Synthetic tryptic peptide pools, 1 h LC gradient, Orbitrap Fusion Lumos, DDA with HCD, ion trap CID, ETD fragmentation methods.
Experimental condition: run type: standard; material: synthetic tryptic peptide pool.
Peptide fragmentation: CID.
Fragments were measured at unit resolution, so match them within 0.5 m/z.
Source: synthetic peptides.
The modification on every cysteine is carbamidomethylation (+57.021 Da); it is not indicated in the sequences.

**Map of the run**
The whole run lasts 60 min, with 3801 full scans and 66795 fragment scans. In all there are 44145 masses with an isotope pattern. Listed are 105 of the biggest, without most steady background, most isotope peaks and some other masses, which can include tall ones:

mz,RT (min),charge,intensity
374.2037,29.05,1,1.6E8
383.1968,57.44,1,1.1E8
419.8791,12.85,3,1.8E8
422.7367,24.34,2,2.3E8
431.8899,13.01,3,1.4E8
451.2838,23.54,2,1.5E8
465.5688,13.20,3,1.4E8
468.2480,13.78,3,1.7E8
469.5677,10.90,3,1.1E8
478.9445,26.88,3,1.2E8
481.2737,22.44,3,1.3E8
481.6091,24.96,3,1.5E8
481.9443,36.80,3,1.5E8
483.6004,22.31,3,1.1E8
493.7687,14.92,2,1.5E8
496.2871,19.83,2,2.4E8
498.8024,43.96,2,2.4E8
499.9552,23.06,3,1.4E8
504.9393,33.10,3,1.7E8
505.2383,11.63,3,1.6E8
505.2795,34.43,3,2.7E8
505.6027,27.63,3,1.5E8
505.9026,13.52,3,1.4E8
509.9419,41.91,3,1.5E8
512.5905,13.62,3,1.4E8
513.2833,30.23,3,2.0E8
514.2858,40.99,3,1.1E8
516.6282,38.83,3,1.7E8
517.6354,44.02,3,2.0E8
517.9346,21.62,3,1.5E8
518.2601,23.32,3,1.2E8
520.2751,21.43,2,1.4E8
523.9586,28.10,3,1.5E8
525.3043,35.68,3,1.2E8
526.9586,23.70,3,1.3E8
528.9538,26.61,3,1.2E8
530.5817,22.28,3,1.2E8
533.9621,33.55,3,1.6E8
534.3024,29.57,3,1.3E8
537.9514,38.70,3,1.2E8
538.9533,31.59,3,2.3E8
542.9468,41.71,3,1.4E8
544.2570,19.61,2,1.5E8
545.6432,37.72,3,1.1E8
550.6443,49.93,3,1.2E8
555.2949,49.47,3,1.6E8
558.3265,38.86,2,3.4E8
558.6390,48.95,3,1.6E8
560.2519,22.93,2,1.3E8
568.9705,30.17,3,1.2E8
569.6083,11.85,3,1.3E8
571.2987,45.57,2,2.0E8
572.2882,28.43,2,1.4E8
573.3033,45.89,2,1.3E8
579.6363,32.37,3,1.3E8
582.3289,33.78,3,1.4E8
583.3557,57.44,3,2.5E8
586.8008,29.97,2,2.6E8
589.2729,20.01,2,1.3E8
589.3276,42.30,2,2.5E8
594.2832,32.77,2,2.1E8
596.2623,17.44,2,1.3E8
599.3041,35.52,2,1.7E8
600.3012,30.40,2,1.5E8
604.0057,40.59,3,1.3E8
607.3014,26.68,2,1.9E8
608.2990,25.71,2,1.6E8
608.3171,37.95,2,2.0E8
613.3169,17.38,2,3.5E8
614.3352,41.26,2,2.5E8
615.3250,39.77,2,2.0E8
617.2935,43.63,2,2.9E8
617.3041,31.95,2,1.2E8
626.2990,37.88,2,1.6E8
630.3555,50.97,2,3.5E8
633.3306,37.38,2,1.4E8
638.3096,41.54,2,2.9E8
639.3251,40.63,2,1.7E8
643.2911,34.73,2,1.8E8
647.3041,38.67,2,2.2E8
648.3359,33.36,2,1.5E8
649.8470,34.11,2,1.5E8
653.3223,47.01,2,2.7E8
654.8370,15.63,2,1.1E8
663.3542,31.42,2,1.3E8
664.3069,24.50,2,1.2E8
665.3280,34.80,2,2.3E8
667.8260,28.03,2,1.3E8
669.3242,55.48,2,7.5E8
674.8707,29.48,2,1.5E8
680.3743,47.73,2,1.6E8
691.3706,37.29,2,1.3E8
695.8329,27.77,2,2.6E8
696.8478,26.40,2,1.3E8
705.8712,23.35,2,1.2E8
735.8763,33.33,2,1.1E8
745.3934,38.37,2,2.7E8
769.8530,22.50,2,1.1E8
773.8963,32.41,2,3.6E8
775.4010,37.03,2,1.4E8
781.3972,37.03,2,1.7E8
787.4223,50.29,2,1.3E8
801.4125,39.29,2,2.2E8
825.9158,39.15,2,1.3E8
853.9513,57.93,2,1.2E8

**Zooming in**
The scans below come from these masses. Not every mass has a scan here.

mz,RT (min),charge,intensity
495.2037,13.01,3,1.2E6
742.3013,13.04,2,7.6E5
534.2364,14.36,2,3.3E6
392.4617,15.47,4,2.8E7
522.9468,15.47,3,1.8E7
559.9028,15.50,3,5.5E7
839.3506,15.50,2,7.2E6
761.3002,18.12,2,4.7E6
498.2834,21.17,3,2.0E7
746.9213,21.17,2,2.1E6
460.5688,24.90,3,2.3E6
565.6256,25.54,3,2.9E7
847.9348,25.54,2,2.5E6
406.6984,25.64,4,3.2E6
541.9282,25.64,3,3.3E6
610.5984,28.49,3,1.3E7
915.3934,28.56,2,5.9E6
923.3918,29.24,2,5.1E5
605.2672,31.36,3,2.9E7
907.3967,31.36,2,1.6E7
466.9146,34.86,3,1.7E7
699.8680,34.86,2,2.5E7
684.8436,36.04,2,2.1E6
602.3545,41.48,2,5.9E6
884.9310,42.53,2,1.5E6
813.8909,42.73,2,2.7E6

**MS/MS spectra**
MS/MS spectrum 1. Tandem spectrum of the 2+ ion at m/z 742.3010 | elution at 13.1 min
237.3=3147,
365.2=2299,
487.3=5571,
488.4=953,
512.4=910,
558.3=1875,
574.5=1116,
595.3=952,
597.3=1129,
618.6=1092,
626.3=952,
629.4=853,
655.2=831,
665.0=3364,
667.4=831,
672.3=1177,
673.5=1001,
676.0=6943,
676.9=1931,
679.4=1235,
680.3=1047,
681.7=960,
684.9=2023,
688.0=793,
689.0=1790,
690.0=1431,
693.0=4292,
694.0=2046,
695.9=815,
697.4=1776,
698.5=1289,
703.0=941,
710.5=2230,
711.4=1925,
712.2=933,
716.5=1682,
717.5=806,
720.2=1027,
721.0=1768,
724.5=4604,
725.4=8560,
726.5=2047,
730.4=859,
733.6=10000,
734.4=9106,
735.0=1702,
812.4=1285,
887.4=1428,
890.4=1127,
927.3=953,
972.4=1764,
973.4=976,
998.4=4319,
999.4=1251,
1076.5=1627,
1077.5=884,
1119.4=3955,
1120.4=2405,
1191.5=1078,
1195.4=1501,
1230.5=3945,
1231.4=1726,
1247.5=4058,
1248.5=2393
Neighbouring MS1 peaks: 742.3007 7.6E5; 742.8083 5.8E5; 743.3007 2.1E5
Interpreted peaks: 733.6 [parent-H2O++], 725.4 [y6], 676.0 [b11++], 693.0 [y11++], 1247.5 [y10], 1119.4 [y9], 237.3 [b2], 1120.4 [y9 isotope], 1248.5 [y10 isotope], 365.2 [b3], 726.5 [y6 isotope], 972.4 [y8], 887.4 [b7], 812.4 [y7], 672.3 [b5], 597.3 [y5], 973.4 [y8 isotope], 512.4 [b4], 655.2 [b5-NH3]
Best candidate: VHQFCSKTCSDD
Conf.: 99%

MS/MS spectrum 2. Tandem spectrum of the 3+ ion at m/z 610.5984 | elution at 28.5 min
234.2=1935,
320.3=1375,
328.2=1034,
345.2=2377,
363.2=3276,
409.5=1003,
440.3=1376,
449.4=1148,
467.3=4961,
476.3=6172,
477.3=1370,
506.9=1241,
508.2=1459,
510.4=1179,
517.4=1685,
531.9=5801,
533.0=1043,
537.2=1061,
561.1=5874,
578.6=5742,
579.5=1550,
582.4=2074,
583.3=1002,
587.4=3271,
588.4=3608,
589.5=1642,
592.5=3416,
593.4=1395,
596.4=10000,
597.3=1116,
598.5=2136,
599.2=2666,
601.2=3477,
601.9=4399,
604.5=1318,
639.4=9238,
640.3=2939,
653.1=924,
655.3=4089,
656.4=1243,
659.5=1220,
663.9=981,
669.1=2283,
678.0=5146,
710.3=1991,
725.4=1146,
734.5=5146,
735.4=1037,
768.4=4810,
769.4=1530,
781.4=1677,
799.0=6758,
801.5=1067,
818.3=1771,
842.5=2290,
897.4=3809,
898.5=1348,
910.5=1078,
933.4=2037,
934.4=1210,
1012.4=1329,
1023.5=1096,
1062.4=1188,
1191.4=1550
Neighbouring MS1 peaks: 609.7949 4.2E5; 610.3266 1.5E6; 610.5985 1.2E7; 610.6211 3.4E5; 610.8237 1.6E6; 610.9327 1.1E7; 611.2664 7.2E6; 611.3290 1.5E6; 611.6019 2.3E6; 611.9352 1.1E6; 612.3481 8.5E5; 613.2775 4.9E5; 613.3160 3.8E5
Interpreted peaks: 596.4 [b9++], 639.4 [y5], 799.0 [b12++], 476.3 [y4], 531.9 [b8++], 678.0 [b10++], 734.5 [b11++], 467.3 [b7++], 768.4 [y6], 655.3 [b5], 897.4 [y7], 588.4 [y9++], 363.2 [y3], 587.4 [b9-H2O++], 640.3 [y5 isotope], 345.2 [b3], 842.5 [b13++ or y13-H2O++], 933.4 [b7], 234.2 [y2], 818.3 [b6], 1191.4 [b9], 769.4 [y6 isotope], 508.2 [b4], 320.3 [y5++], 477.3 [y4 isotope], 898.5 [y7 isotope], 1012.4 [y8], 656.4 [b5 isotope], 506.9 [y8++], 934.4 [b7 isotope], 1062.4 [b8], 449.4 [y7++], 725.4 [b11-H2O++], 328.2 [b3-NH3 or b5++]
Best candidate: KTDYM(ox)YDEEYLESK
Conf.: 99%

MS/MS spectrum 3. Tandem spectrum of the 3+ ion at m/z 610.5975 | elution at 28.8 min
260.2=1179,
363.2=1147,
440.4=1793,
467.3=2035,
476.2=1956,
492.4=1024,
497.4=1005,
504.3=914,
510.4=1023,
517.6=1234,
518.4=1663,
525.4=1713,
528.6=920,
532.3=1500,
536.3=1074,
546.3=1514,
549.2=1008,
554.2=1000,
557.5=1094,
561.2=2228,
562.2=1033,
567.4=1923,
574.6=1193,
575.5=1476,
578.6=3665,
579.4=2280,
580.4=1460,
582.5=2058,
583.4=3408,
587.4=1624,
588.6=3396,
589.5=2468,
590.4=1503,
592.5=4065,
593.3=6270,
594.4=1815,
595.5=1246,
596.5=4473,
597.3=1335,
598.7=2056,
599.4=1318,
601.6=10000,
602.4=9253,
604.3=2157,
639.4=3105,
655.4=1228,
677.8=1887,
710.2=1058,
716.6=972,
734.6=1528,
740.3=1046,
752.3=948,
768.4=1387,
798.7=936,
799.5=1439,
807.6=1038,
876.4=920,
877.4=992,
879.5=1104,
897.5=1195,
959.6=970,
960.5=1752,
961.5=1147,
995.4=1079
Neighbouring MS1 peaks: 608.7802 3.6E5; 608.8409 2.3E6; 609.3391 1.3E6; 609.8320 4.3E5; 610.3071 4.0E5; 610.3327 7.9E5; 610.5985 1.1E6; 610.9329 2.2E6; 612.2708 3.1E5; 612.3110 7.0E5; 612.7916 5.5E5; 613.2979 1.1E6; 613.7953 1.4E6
The same precursor as scan 2 and at about the same time. Shared peaks include that scan's b9++, b10++, y3, y4, y5, y6, y7 and y9++.
Interpreted peaks: 596.5 [b9++], 588.6 [y9++], 639.4 [y5], 467.3 [b7++], 476.2 [y4], 677.8 [b10++], 734.6 [b11++ or y11-H2O++], 768.4 [y6], 655.4 [b5], 897.5 [y7], 363.2 [y3]
Best candidate: KTDYM(ox)YDEEYLESK
Conf.: 99%

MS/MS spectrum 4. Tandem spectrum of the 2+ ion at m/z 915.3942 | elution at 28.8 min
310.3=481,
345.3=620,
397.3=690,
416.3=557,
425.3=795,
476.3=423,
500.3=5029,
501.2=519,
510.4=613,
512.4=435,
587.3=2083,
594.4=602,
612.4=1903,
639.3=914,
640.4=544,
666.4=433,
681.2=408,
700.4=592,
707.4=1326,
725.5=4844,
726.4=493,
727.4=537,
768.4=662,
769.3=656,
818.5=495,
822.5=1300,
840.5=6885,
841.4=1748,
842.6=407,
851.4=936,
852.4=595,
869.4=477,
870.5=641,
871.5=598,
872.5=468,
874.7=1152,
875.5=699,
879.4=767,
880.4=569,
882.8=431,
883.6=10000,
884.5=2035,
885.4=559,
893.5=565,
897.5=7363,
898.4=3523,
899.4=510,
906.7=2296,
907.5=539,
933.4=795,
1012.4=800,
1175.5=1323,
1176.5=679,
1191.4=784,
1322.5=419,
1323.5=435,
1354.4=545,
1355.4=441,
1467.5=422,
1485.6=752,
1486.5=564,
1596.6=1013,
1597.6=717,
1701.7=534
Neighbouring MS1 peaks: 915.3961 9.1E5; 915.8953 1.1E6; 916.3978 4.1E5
The same neutral mass as scan 2, at another charge and at about the same time. Shared peaks include that scan's b6, b7, b9, y4, y5, y6, y7 and y8.
Interpreted peaks: 897.5 [y7], 725.5 [b11-H2O++], 898.4 [y7 isotope], 906.7 [parent-H2O++], 587.3 [b9-H2O++], 1175.5 [y9], 1596.6 [b12], 851.4 [y13++], 639.3 [y5], 1012.4 [y8], 933.4 [b7], 1191.4 [b9], 879.4 [y7-H2O], 1485.6 [y11], 1597.6 [b12 isotope], 1176.5 [y9 isotope], 768.4 [y6], 1486.5 [y11 isotope], 1354.4 [b10], 1701.7 [y13], 818.5 [b6], 1355.4 [b10 isotope], 1323.5 [y10 isotope], 476.3 [y4], 1322.5 [y10]
Best candidate: KTDYM(ox)YDEEYLESK
Conf.: 99%

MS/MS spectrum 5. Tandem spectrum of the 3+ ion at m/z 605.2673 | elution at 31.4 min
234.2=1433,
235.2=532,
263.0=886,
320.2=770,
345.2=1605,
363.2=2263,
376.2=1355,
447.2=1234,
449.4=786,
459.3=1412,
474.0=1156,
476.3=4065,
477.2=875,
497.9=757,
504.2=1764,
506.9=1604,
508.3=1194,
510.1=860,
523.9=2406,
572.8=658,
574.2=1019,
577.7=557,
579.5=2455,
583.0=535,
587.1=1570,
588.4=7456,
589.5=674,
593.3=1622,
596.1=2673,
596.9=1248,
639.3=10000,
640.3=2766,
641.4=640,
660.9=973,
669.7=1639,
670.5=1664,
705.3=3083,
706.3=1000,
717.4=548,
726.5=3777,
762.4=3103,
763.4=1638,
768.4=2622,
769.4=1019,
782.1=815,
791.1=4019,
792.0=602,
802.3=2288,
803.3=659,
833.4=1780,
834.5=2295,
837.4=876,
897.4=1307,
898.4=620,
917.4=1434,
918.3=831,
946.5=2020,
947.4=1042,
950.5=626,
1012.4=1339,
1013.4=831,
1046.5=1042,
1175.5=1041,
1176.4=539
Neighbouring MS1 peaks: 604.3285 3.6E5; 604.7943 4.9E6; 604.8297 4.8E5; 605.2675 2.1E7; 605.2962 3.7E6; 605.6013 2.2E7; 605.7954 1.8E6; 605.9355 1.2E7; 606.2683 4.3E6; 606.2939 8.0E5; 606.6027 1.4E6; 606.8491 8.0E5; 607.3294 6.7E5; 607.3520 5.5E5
Relative to scan 3, this peptide measures about 15.99 Da lighter. The peaks in common include that scan's y3, y4, y6 and y7. Shifted by that mass, divided by the ion's charge: scan 3's b7++ to 459.3, b10++ to 669.7.
Interpreted peaks: 639.3 [y5 or b5], 588.4 [y9++ or b9++], 476.3 [y4], 791.1 [b12++], 726.5 [b11++], 768.4 [y6], 579.5 [b9-H2O++ or y9-H2O++], 523.9 [b8++], 834.5 [b13++ or y13-H2O++], 802.3 [b6], 363.2 [y3], 669.7 [b10++], 345.2 [b3], 506.9 [y8++], 917.4 [b7], 234.2 [y2], 459.3 [b7++], 1012.4 [y8], 897.4 [y7], 508.3 [b4], 1046.5 [b8], 1175.5 [y9 or b9], 769.4 [y6 isotope], 660.9 [b10-H2O++], 477.2 [y4 isotope], 1013.4 [y8 isotope], 918.3 [b7 isotope], 782.1 [b12-H2O++], 449.4 [y7++], 497.9 [y8-H2O++], 803.3 [b6 isotope], 898.4 [y7 isotope], 717.4 [b11-H2O++]
Best candidate: KTDYMYDEEYLESK
Conf.: 99%

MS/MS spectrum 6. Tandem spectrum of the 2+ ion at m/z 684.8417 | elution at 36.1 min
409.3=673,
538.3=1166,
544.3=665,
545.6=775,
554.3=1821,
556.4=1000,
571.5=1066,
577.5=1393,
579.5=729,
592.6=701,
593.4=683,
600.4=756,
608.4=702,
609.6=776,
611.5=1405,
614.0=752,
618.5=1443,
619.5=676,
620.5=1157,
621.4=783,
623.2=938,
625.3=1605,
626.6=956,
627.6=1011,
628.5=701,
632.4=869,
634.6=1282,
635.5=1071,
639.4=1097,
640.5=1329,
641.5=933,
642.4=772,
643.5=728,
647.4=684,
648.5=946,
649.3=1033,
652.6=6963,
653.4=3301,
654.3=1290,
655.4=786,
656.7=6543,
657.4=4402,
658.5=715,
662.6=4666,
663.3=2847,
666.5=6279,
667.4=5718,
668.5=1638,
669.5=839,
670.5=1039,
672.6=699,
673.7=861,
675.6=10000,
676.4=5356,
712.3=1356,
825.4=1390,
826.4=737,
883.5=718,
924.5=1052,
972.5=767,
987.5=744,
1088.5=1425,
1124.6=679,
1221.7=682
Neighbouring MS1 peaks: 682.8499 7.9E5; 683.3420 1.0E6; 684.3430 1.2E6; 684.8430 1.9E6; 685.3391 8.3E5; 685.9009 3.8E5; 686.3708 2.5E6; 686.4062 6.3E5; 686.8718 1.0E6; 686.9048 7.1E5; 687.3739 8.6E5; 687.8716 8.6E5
Interpreted peaks: 675.6 [parent-H2O++], 625.3 [y5], 618.5 [b11++], 1088.5 [b10], 825.4 [y7], 712.3 [y6], 538.3 [y4], 639.4 [b6-H2O], 924.5 [y8], 826.4 [y7 isotope], 544.3 [b5]
Best candidate: LTMVVLSSEKM(ox)D
Conf.: 99%

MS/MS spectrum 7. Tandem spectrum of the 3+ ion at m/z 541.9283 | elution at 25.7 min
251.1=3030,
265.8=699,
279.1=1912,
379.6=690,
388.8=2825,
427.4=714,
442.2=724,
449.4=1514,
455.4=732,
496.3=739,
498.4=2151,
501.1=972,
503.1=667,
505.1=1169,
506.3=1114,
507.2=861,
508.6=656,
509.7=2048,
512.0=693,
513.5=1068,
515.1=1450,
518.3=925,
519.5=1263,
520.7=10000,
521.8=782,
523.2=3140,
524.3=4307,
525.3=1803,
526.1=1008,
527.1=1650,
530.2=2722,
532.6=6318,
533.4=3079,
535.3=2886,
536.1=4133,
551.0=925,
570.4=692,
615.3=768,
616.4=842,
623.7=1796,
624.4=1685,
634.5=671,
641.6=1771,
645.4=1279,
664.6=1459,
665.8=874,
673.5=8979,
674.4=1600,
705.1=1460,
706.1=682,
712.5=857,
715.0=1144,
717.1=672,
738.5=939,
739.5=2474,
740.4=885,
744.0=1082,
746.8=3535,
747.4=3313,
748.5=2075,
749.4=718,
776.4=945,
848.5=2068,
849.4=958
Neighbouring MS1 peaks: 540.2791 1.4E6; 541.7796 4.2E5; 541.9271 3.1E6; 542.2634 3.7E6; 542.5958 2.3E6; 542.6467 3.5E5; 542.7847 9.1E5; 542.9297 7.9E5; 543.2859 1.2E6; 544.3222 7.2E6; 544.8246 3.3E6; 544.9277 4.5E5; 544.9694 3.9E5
Interpreted peaks: 673.5 [y11++], 536.1 [parent-H2O+++], 746.8 [y12++], 251.1 [a2], 388.8 [y6++], 530.2 [y4], 739.5 [b12++], 848.5 [b7], 279.1 [b2], 623.7 [y10++], 449.4 [y11+++], 645.4 [y5], 849.4 [b7 isotope], 776.4 [y6], 616.4 [b10++ or b5-H2O], 265.8 [y4++], 379.6 [y6-H2O++], 634.5 [b5]
Best candidate: MFVKQVDMDHVM(ox)K
Conf.: 98%

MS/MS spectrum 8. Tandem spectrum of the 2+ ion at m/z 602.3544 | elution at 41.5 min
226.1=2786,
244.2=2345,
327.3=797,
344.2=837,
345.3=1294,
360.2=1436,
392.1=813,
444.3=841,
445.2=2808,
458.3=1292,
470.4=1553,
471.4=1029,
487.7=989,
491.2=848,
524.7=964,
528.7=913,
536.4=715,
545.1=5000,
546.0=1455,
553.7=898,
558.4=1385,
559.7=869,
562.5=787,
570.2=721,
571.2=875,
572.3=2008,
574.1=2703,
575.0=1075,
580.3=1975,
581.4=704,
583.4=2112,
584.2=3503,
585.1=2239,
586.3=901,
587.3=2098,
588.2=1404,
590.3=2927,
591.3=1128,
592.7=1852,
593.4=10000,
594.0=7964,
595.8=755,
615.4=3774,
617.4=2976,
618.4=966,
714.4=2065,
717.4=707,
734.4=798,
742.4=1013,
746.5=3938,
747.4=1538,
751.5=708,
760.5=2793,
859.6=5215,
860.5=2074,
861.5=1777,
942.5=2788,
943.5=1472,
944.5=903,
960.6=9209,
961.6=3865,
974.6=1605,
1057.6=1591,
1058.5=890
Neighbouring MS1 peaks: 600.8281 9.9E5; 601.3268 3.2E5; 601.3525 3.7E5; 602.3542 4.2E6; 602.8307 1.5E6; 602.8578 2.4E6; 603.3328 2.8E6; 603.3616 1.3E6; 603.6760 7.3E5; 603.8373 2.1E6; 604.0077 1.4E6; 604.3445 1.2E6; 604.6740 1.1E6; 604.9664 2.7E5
Interpreted peaks: 593.4 [parent-H2O++], 960.6 [y8], 859.6 [y7], 545.1 [y9++], 746.5 [y6], 961.6 [y8 isotope], 617.4 [y5], 942.5 [y8-H2O], 226.1 [b2-H2O], 244.2 [b2], 587.3 [b5], 860.5 [y7 isotope], 1057.6 [b9], 470.4 [y4], 747.4 [y6 isotope], 345.3 [b3], 458.3 [b4], 618.4 [y5 isotope], 1058.5 [b9 isotope], 734.4 [b6], 327.3 [b3-H2O], 570.2 [b5-NH3], 717.4 [b6-NH3]
Best candidate: DKTIEFPILK
Conf.: 99%

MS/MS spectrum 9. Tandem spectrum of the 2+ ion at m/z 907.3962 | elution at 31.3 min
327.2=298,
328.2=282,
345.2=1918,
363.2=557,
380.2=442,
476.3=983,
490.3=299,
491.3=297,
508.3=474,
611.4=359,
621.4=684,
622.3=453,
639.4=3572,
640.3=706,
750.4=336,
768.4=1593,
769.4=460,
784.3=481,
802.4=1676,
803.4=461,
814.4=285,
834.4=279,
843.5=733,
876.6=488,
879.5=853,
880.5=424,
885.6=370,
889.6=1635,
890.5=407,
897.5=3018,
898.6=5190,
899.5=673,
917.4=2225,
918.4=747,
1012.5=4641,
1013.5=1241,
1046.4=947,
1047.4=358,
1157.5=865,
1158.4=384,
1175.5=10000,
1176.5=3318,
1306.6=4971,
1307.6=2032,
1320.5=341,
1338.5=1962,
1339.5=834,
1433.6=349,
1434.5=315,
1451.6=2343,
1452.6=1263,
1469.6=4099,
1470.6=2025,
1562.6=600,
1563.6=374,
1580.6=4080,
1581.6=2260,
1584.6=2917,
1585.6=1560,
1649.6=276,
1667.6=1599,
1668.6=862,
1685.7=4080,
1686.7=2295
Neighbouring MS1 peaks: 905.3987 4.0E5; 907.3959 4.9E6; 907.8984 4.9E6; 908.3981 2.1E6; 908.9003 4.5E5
Same neutral mass as scan 5, at another charge and at about the same time. Recurring here: that scan's b6, b7, b8, y3, y4, y6, y7 and y8.
Interpreted peaks: 1175.5 [y9], 898.6 [parent-H2O++], 1306.6 [y10], 1012.5 [y8], 1469.6 [y11], 1580.6 [b12], 1685.7 [y13], 639.4 [y5], 1176.5 [y9 isotope], 897.5 [y7], 1584.6 [y12], 1451.6 [b11], 1686.7 [y13 isotope], 1581.6 [b12 isotope], 917.4 [b7], 1307.6 [y10 isotope], 1470.6 [y11 isotope], 1338.5 [b10], 345.2 [b3], 802.4 [b6], 1667.6 [b13], 768.4 [y6], 1585.6 [y12 isotope], 1452.6 [b11 isotope], 1013.5 [y8 isotope], 476.3 [y4], 1046.4 [b8], 1157.5 [b9-H2O], 1668.6 [b13 isotope], 879.5 [y7-H2O], 1339.5 [b10 isotope], 918.4 [b7 isotope], 843.5 [y13++], 640.3 [y5 isotope], 1562.6 [b12-H2O], 363.2 [y3], 784.3 [b6-H2O], 508.3 [b4], 803.4 [b6 isotope], 769.4 [y6 isotope], 611.4 [a5], 1047.4 [b8 isotope], 1433.6 [b11-H2O], 1320.5 [b10-H2O], 750.4 [y6-H2O], 490.3 [b4-H2O], 327.2 [b3-H2O], 1649.6 [b13-H2O]
Best candidate: KTDYMYDEEYLESK
Conf.: 99%

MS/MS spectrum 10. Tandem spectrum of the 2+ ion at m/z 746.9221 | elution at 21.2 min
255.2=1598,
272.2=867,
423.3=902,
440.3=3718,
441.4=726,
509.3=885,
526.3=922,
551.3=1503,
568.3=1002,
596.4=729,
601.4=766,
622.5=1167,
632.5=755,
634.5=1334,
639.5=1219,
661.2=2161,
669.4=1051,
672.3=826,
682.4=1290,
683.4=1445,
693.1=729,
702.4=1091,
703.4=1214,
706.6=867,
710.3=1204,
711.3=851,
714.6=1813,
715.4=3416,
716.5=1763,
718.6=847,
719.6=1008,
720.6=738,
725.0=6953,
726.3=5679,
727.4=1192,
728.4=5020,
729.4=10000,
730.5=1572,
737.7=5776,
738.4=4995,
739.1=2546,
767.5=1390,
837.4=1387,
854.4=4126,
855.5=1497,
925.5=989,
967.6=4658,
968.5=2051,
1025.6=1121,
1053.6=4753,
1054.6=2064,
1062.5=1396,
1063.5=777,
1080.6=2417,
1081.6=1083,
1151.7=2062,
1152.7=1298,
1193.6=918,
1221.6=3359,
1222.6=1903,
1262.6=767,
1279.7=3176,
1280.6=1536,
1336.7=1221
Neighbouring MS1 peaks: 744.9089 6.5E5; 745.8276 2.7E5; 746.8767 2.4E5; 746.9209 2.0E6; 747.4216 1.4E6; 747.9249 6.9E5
Interpreted peaks: 737.7 [parent-H2O++], 726.3 [y7], 1053.6 [b10], 967.6 [y9], 854.4 [y8], 440.3 [y4], 1221.6 [b12], 1279.7 [y12], 1080.6 [y10], 1054.6 [b10 isotope], 1151.7 [y11], 968.5 [y9 isotope], 1222.6 [b12 isotope], 1280.6 [y12 isotope], 551.3 [y5-NH3], 855.5 [y8 isotope], 767.5 [b7], 837.4 [y8-NH3], 1152.7 [y11 isotope], 639.5 [b6], 727.4 [y7 isotope], 622.5 [b6-NH3], 1025.6 [a10], 1081.6 [y10 isotope], 669.4 [y6], 568.3 [y5], 925.5 [b9], 526.3 [b5], 423.3 [y4-NH3], 509.3 [b5-NH3], 272.2 [y2], 718.6 [y13++], 1262.6 [y12-NH3], 441.4 [y4 isotope]
Best candidate: GRQALLQGTQPAPR
Conf.: 99%

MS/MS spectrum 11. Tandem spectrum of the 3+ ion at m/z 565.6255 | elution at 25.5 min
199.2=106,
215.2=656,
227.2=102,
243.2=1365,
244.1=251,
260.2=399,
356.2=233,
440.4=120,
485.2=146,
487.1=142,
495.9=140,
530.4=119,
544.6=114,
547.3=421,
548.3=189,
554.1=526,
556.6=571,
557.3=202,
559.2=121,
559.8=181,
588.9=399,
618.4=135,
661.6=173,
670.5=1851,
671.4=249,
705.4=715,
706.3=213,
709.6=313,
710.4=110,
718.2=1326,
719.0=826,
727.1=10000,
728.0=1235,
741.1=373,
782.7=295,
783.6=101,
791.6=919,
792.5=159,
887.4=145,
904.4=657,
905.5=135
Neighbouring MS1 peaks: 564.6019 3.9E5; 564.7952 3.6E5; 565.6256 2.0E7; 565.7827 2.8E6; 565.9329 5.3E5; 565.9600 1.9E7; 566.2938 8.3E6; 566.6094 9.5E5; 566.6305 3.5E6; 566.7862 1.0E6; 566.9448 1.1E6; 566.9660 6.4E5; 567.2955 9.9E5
Interpreted peaks: 727.1 [y12++], 670.5 [y11++], 243.2 [b2], 718.2 [b12++ or y12-H2O++], 791.6 [y13++], 705.4 [y6], 215.2 [a2], 260.2 [y2], 588.9 [y10++], 709.6 [b12-H2O++], 356.2 [b3], 706.3 [y6 isotope]
Best candidate: LELYKNTQSNEDLK
Conf.: 99%

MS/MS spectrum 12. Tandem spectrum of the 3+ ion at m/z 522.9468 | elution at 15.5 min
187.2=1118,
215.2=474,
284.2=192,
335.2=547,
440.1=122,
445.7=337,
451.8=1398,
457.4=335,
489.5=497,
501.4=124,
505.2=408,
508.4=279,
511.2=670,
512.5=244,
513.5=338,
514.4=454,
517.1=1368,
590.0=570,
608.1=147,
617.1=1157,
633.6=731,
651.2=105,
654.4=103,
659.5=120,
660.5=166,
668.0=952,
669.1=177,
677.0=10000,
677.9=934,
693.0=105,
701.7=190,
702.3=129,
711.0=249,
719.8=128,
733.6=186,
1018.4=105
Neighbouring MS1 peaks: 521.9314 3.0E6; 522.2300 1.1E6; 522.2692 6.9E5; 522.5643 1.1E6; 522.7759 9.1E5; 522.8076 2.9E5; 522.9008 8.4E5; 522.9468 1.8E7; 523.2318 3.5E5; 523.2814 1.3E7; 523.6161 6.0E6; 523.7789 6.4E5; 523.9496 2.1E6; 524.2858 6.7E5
Interpreted peaks: 677.0 [y12++], 451.8 [y12+++], 517.1 [parent-H2O+++], 617.1 [b11++], 187.2 [a2], 668.0 [y12-H2O++], 633.6 [y11++], 590.0 [y10++], 335.2 [y3], 489.5 [y13+++], 215.2 [b2], 457.4 [y8++], 508.4 [b5-H2O], 711.0 [b13++], 512.5 [y9-H2O++]
Best candidate: TLSSHQPRPLDSTK
Conf.: 99%

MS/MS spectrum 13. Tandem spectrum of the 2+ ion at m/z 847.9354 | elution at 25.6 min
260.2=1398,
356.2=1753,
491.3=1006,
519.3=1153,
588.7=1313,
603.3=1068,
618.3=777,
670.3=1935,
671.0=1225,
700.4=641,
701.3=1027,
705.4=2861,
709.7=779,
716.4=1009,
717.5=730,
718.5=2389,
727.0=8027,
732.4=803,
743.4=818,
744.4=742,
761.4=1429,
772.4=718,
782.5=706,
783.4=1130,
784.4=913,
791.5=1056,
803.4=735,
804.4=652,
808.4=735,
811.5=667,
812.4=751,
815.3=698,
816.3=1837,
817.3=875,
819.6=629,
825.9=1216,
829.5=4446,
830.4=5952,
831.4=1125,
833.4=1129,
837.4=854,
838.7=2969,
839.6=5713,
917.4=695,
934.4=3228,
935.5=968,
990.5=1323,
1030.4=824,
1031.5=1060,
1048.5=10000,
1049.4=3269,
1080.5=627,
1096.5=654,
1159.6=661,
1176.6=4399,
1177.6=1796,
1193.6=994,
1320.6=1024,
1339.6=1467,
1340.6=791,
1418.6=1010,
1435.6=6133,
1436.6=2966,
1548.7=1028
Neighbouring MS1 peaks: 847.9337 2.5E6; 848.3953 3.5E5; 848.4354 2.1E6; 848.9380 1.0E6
The same neutral mass as scan 11, at another charge and at about the same time. Recurring here: that scan's b3, y2, y6, y11++, y12++ and y13++.
Interpreted peaks: 1048.5 [y9], 727.0 [y12++], 1435.6 [b12], 1176.6 [y10], 1049.4 [y9 isotope], 934.4 [y8], 838.7 [parent-H2O++], 1436.6 [b12 isotope], 705.4 [y6], 670.3 [y11++], 1177.6 [y10 isotope], 356.2 [b3], 1339.6 [y11], 761.4 [b6], 260.2 [y2], 990.5 [b8], 519.3 [b4], 833.4 [y7], 1031.5 [y9-NH3], 791.5 [y13++], 1548.7 [b13], 1320.6 [b11], 1418.6 [b12-NH3], 491.3 [a4], 935.5 [y8 isotope], 1030.4 [y9-H2O], 743.4 [b6-H2O], 1340.6 [y11 isotope], 618.3 [y5], 782.5 [y13-H2O++], 815.3 [y7-H2O], 917.4 [y8-NH3], 1159.6 [y10-NH3]
Best candidate: LELYKNTQSNEDLK
Conf.: 99%

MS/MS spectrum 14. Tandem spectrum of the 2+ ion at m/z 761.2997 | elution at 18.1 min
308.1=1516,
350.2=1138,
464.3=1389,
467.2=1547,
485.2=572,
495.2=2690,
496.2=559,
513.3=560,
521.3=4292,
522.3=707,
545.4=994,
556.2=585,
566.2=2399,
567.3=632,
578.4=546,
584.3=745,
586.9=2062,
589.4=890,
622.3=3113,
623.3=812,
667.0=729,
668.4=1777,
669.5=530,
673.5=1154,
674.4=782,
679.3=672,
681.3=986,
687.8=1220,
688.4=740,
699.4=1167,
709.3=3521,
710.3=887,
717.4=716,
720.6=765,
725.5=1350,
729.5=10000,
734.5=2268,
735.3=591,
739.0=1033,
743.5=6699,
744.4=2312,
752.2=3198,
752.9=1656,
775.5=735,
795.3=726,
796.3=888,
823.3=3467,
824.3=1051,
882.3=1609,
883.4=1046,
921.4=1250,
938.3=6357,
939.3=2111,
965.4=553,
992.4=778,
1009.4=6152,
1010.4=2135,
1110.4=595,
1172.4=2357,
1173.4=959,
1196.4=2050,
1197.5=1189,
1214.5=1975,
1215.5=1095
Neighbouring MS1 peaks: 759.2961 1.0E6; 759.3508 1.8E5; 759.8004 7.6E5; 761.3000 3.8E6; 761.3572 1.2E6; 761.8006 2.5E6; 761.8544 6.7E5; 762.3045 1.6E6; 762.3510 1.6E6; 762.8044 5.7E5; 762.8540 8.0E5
Interpreted peaks: 938.3 [y8], 1009.4 [y9], 521.3 [y4], 709.3 [y6], 823.3 [y7], 752.2 [parent-H2O++], 622.3 [y5], 495.2 [b4-H2O], 566.2 [b5-H2O], 1172.4 [y10], 1010.4 [y9 isotope], 939.3 [y8 isotope], 586.9 [y10++], 1196.4 [b11-H2O], 1214.5 [b11], 668.4 [y11++], 882.3 [b8-H2O], 308.1 [y2], 464.3 [y3], 921.4 [y8-NH3], 687.8 [b12++ or y12-H2O++], 699.4 [b6], 350.2 [b3], 1215.5 [b11 isotope], 824.3 [y7 isotope], 681.3 [b6-H2O], 1173.4 [y10 isotope], 796.3 [b7-NH3], 710.3 [y6 isotope], 623.3 [y5 isotope], 992.4 [y9-NH3], 584.3 [b5], 795.3 [b7-H2O], 522.3 [y4 isotope], 556.2 [a5], 485.2 [a4], 513.3 [b4], 496.2 [b4-H2O isotope]
Best candidate: EGYYADNSTGRCE
Conf.: 99%

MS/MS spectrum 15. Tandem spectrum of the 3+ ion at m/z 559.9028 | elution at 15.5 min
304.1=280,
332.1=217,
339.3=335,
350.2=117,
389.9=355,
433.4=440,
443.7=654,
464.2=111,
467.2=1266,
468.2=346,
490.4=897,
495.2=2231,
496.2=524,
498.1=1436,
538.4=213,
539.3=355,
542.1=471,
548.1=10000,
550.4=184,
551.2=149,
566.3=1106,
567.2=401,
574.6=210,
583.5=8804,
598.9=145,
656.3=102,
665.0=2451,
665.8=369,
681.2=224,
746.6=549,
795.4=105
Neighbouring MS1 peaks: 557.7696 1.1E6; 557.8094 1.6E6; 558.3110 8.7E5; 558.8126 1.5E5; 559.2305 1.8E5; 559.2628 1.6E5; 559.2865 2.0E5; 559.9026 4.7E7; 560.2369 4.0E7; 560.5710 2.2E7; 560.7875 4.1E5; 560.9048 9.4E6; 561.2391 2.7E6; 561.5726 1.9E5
Interpreted peaks: 548.1 [y9++], 583.5 [y10++], 665.0 [y11++], 495.2 [b4-H2O], 498.1 [y12+++], 566.3 [b5-H2O], 490.4 [y8++], 443.7 [y11+++], 746.6 [y12++], 496.2 [b4-H2O isotope], 433.4 [y7++], 567.2 [b5-H2O isotope], 389.9 [y6++], 339.3 [y5++], 304.1 [y2], 681.2 [b6-H2O], 332.1 [b3-H2O]
Best candidate: EGYYADNSTGRCER
Conf.: 99%

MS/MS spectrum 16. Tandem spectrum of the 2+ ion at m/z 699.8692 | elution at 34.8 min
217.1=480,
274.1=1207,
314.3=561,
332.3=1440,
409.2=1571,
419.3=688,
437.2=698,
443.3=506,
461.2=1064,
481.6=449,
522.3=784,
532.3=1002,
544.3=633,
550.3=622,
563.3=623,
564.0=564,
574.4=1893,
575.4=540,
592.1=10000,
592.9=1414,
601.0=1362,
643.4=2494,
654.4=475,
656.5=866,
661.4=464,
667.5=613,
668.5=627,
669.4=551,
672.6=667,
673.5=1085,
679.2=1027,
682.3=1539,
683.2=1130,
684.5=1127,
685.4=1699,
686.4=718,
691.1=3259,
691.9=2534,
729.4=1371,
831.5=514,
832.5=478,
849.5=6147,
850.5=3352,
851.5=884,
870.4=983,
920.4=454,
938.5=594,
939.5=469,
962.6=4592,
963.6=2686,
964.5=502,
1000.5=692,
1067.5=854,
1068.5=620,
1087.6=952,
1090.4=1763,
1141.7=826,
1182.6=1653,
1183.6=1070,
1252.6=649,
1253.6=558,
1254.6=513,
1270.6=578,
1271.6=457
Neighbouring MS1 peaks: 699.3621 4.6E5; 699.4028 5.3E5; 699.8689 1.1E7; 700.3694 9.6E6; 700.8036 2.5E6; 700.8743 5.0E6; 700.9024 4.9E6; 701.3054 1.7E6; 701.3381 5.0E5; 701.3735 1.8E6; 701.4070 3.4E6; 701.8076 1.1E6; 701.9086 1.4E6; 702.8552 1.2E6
Interpreted peaks: 592.1 [y10++], 849.5 [y7], 962.6 [y8], 850.5 [y7 isotope], 691.1 [parent-H2O++], 963.6 [y8 isotope], 574.4 [y5], 685.4 [y6-NH3], 1182.6 [y10], 409.2 [a4], 332.3 [y3], 274.1 [b3], 684.5 [y6-H2O], 1183.6 [y10 isotope], 461.2 [y4], 532.3 [b5-H2O], 656.5 [y11++], 1067.5 [b9], 522.3 [a5], 686.4 [y6-NH3 isotope], 437.2 [b4], 419.3 [b4-H2O], 1252.6 [b11], 563.3 [y9++], 550.3 [b5], 1068.5 [b9 isotope], 938.5 [b8], 314.3 [y3-H2O], 1253.6 [b11 isotope], 575.4 [y5 isotope], 831.5 [y7-H2O], 443.3 [y4-H2O], 217.1 [b2], 920.4 [b8-H2O]
Best candidate: SEGYLFQLEKGK
Conf.: 99%

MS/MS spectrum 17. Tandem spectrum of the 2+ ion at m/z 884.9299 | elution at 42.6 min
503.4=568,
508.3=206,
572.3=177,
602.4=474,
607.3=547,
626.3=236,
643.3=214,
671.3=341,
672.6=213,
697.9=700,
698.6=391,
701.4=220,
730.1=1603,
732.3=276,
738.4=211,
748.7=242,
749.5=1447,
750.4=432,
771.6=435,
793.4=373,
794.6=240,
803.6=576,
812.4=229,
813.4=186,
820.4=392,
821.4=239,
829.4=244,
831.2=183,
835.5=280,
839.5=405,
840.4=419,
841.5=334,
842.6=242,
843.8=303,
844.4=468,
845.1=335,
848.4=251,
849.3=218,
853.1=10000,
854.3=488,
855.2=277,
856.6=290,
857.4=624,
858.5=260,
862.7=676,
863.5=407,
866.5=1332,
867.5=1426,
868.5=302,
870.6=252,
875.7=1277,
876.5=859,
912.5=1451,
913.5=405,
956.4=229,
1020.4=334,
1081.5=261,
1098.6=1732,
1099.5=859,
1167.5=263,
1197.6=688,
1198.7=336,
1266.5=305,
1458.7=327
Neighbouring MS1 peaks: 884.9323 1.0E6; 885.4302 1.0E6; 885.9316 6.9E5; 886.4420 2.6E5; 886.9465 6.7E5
Interpreted peaks: 1098.6 [y8], 730.1 [y12++], 912.5 [y7], 749.5 [y6], 875.7 [parent-H2O++], 1099.5 [y8 isotope], 1197.6 [y9], 857.4 [b7], 503.4 [y4], 602.4 [y5], 750.4 [y6 isotope], 913.5 [y7 isotope], 839.5 [b7-H2O], 671.3 [b6], 1198.7 [y9 isotope], 1020.4 [b8], 1458.7 [y12], 1266.5 [b10], 1167.5 [b9], 858.5 [b7 isotope], 829.4 [a7], 701.4 [y11++], 643.3 [a6], 572.3 [b5]
Best candidate: YFGGM(ox)VWYFVNNKK
Conf.: 99%

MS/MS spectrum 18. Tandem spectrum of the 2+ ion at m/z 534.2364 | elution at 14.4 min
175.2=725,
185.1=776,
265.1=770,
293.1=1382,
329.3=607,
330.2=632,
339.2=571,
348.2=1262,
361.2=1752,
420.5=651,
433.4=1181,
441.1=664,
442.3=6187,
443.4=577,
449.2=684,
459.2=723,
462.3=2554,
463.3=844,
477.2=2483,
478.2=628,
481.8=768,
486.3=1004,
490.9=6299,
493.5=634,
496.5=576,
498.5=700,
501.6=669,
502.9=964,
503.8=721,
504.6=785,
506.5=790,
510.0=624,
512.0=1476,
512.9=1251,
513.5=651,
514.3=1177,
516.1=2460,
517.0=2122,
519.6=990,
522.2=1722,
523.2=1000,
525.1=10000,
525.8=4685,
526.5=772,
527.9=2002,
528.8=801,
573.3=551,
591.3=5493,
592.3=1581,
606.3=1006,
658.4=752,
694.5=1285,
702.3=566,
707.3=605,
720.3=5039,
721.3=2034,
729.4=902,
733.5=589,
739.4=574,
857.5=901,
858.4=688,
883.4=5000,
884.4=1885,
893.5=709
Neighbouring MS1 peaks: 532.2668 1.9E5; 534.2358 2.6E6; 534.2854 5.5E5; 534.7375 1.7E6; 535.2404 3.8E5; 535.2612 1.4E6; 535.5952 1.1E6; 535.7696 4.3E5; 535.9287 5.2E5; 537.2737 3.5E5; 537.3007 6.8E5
Interpreted peaks: 525.1 [parent-H2O++], 490.9 [y8++], 442.3 [y7++], 591.3 [y5], 720.3 [y6], 883.4 [y7], 462.3 [y4], 477.2 [b4], 721.3 [y6 isotope], 884.4 [y7 isotope], 361.2 [y3], 592.3 [y5 isotope], 348.2 [b3], 606.3 [b5], 463.3 [y4 isotope], 185.1 [b2], 175.2 [y1], 459.2 [b4-H2O], 893.5 [b8], 449.2 [a4], 330.2 [b3-H2O], 478.2 [b4 isotope], 707.3 [b6], 702.3 [y6-H2O], 573.3 [y5-H2O]
Best candidate: SPYEETGER
Conf.: 99%

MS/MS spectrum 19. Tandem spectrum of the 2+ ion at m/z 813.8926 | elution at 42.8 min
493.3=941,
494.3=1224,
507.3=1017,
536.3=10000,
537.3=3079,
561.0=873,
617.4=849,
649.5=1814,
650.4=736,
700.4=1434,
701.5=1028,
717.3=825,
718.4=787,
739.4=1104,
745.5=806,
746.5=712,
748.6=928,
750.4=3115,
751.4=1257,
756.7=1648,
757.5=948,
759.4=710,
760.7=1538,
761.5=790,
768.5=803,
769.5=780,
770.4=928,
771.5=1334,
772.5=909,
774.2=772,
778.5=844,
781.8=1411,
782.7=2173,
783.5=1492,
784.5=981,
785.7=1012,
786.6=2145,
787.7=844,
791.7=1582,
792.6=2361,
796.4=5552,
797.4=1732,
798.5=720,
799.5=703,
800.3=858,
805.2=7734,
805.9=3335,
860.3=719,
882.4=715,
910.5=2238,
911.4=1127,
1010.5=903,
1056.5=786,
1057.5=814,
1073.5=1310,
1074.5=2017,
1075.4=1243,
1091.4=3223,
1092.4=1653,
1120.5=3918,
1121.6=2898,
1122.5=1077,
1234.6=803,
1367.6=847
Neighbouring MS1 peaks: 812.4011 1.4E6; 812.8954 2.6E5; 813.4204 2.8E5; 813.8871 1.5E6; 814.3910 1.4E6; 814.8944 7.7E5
Interpreted peaks: 536.3 [y4], 805.2 [parent-H2O++], 1120.5 [y9], 1091.4 [b9], 750.4 [y6], 537.3 [y4 isotope], 1121.6 [y9 isotope], 910.5 [y7], 1074.5 [b9-NH3], 649.5 [y5], 1092.4 [b9 isotope], 1073.5 [b9-H2O], 751.4 [y6 isotope], 1075.4 [b9-NH3 isotope], 911.4 [y7 isotope], 507.3 [b4], 748.6 [y12++], 561.0 [y9++], 717.3 [b6], 1234.6 [y10], 650.4 [y5 isotope], 860.3 [b7-NH3]
Best candidate: MFNNPICTLPTYR
Conf.: 99%

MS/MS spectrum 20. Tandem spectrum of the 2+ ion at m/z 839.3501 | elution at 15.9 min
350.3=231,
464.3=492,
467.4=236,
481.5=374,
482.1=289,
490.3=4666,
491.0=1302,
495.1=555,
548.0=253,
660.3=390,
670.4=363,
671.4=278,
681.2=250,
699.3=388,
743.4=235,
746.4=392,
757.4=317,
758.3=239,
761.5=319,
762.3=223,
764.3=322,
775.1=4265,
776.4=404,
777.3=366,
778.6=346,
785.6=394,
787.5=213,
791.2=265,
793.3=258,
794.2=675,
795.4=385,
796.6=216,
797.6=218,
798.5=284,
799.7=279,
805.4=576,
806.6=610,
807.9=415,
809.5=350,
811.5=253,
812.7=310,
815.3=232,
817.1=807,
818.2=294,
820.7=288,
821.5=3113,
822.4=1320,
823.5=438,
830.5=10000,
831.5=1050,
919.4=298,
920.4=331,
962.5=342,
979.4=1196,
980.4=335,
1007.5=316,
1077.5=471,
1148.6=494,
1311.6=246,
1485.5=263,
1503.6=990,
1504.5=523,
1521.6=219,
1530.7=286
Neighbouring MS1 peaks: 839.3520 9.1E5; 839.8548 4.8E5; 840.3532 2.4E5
Against scan 14, the neutral mass is about 156.10 Da heavier. Recurring here: scan 14's b3 and b6. Moved by the same mass, divided by the ion's charge: scan 14's y2 to 464.3 (y3 here), y5 to 778.6 (y6 here), y7 to 979.4 (y8 here), y11++ to 746.4 (y12++ here).
Interpreted peaks: 830.5 [parent-H2O++], 490.3 [y8++], 775.1 [y13++], 979.4 [y8], 1503.6 [b13], 495.1 [b4-H2O], 1504.5 [b13 isotope], 1148.6 [y10-NH3], 464.3 [y3], 1077.5 [y9-NH3], 746.4 [y12++], 660.3 [y5-NH3], 699.3 [b6], 778.6 [y6], 962.5 [y8-NH3], 980.4 [y8 isotope], 1530.7 [y13-H2O], 1485.5 [b13-H2O], 681.2 [b6-H2O], 1311.6 [y11-NH3], 350.3 [b3]
Best candidate: EGYYADNSTGRCER
Conf.: 99%

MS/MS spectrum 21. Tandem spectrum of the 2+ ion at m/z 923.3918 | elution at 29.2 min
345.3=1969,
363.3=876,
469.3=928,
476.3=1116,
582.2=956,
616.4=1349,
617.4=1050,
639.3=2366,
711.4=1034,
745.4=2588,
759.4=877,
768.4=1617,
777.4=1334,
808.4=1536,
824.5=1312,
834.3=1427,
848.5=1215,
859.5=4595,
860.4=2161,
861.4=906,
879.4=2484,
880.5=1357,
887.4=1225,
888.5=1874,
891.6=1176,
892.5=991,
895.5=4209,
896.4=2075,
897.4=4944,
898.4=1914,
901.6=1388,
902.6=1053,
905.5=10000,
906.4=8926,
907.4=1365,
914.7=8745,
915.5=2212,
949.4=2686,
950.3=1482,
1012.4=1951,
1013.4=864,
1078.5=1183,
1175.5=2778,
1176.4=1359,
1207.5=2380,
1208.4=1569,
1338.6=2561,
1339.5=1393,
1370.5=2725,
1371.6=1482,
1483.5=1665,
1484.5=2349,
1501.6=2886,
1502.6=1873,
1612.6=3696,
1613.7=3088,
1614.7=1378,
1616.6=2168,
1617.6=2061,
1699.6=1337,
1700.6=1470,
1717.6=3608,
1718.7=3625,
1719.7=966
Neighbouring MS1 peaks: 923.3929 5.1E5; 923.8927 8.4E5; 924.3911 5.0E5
Relative to scan 5, this peptide measures about 31.99 Da heavier. Shared peaks include that scan's b3, y3, y4, y6, y7 and y8. Moved by the same mass: that scan's b6 to 834.3, b7 to 949.4, b8 to 1078.5.
Interpreted peaks: 914.7 [parent-H2O++], 897.4 [y7], 859.5 [y13++], 1612.6 [b12], 1718.7 [y13 isotope], 1717.6 [y13], 1613.7 [b12 isotope], 1501.6 [y11], 1175.5 [y9], 1370.5 [b10], 949.4 [b7], 1338.6 [y10], 879.4 [y7-H2O], 1207.5 [b9], 639.3 [y5], 1484.5 [y11-NH3], 1616.6 [y12], 1617.6 [y12 isotope], 345.3 [b3], 1012.4 [y8], 898.4 [y7 isotope], 1502.6 [y11 isotope], 1483.5 [b11], 768.4 [y6], 1208.4 [b9 isotope], 950.3 [b7 isotope], 1371.6 [b10 isotope], 1700.6 [b13 isotope], 834.3 [b6], 1339.5 [y10 isotope], 1176.4 [y9 isotope], 880.5 [y7-H2O isotope], 1699.6 [b13], 1078.5 [b8], 476.3 [y4], 363.3 [y3], 1013.4 [y8 isotope]
Best candidate: KTDYM(diox)YDEEYLESK
Conf.: 90%

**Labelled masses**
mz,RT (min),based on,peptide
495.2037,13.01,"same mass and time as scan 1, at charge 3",VHQFCSKTCSDD
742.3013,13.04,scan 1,VHQFCSKTCSDD
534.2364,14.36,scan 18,SPYEETGER
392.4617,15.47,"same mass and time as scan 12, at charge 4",TLSSHQPRPLDSTK
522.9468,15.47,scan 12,TLSSHQPRPLDSTK
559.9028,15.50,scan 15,EGYYADNSTGRCER
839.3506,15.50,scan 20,EGYYADNSTGRCER
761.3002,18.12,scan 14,EGYYADNSTGRCE
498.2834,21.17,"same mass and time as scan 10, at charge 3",GRQALLQGTQPAPR
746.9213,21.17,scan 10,GRQALLQGTQPAPR
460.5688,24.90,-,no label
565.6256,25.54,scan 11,LELYKNTQSNEDLK
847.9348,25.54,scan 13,LELYKNTQSNEDLK
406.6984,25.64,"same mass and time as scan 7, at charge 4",MFVKQVDMDHVM(ox)K
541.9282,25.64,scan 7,MFVKQVDMDHVM(ox)K
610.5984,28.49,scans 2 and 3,KTDYM(ox)YDEEYLESK
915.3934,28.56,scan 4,KTDYM(ox)YDEEYLESK
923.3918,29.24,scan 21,KTDYM(diox)YDEEYLESK
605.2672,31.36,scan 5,KTDYMYDEEYLESK
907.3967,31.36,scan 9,KTDYMYDEEYLESK
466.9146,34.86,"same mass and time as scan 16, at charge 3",SEGYLFQLEKGK
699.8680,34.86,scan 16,SEGYLFQLEKGK
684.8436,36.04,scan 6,LTMVVLSSEKM(ox)D
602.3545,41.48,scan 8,DKTIEFPILK
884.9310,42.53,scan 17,YFGGM(ox)VWYFVNNKK
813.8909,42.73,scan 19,MFNNPICTLPTYR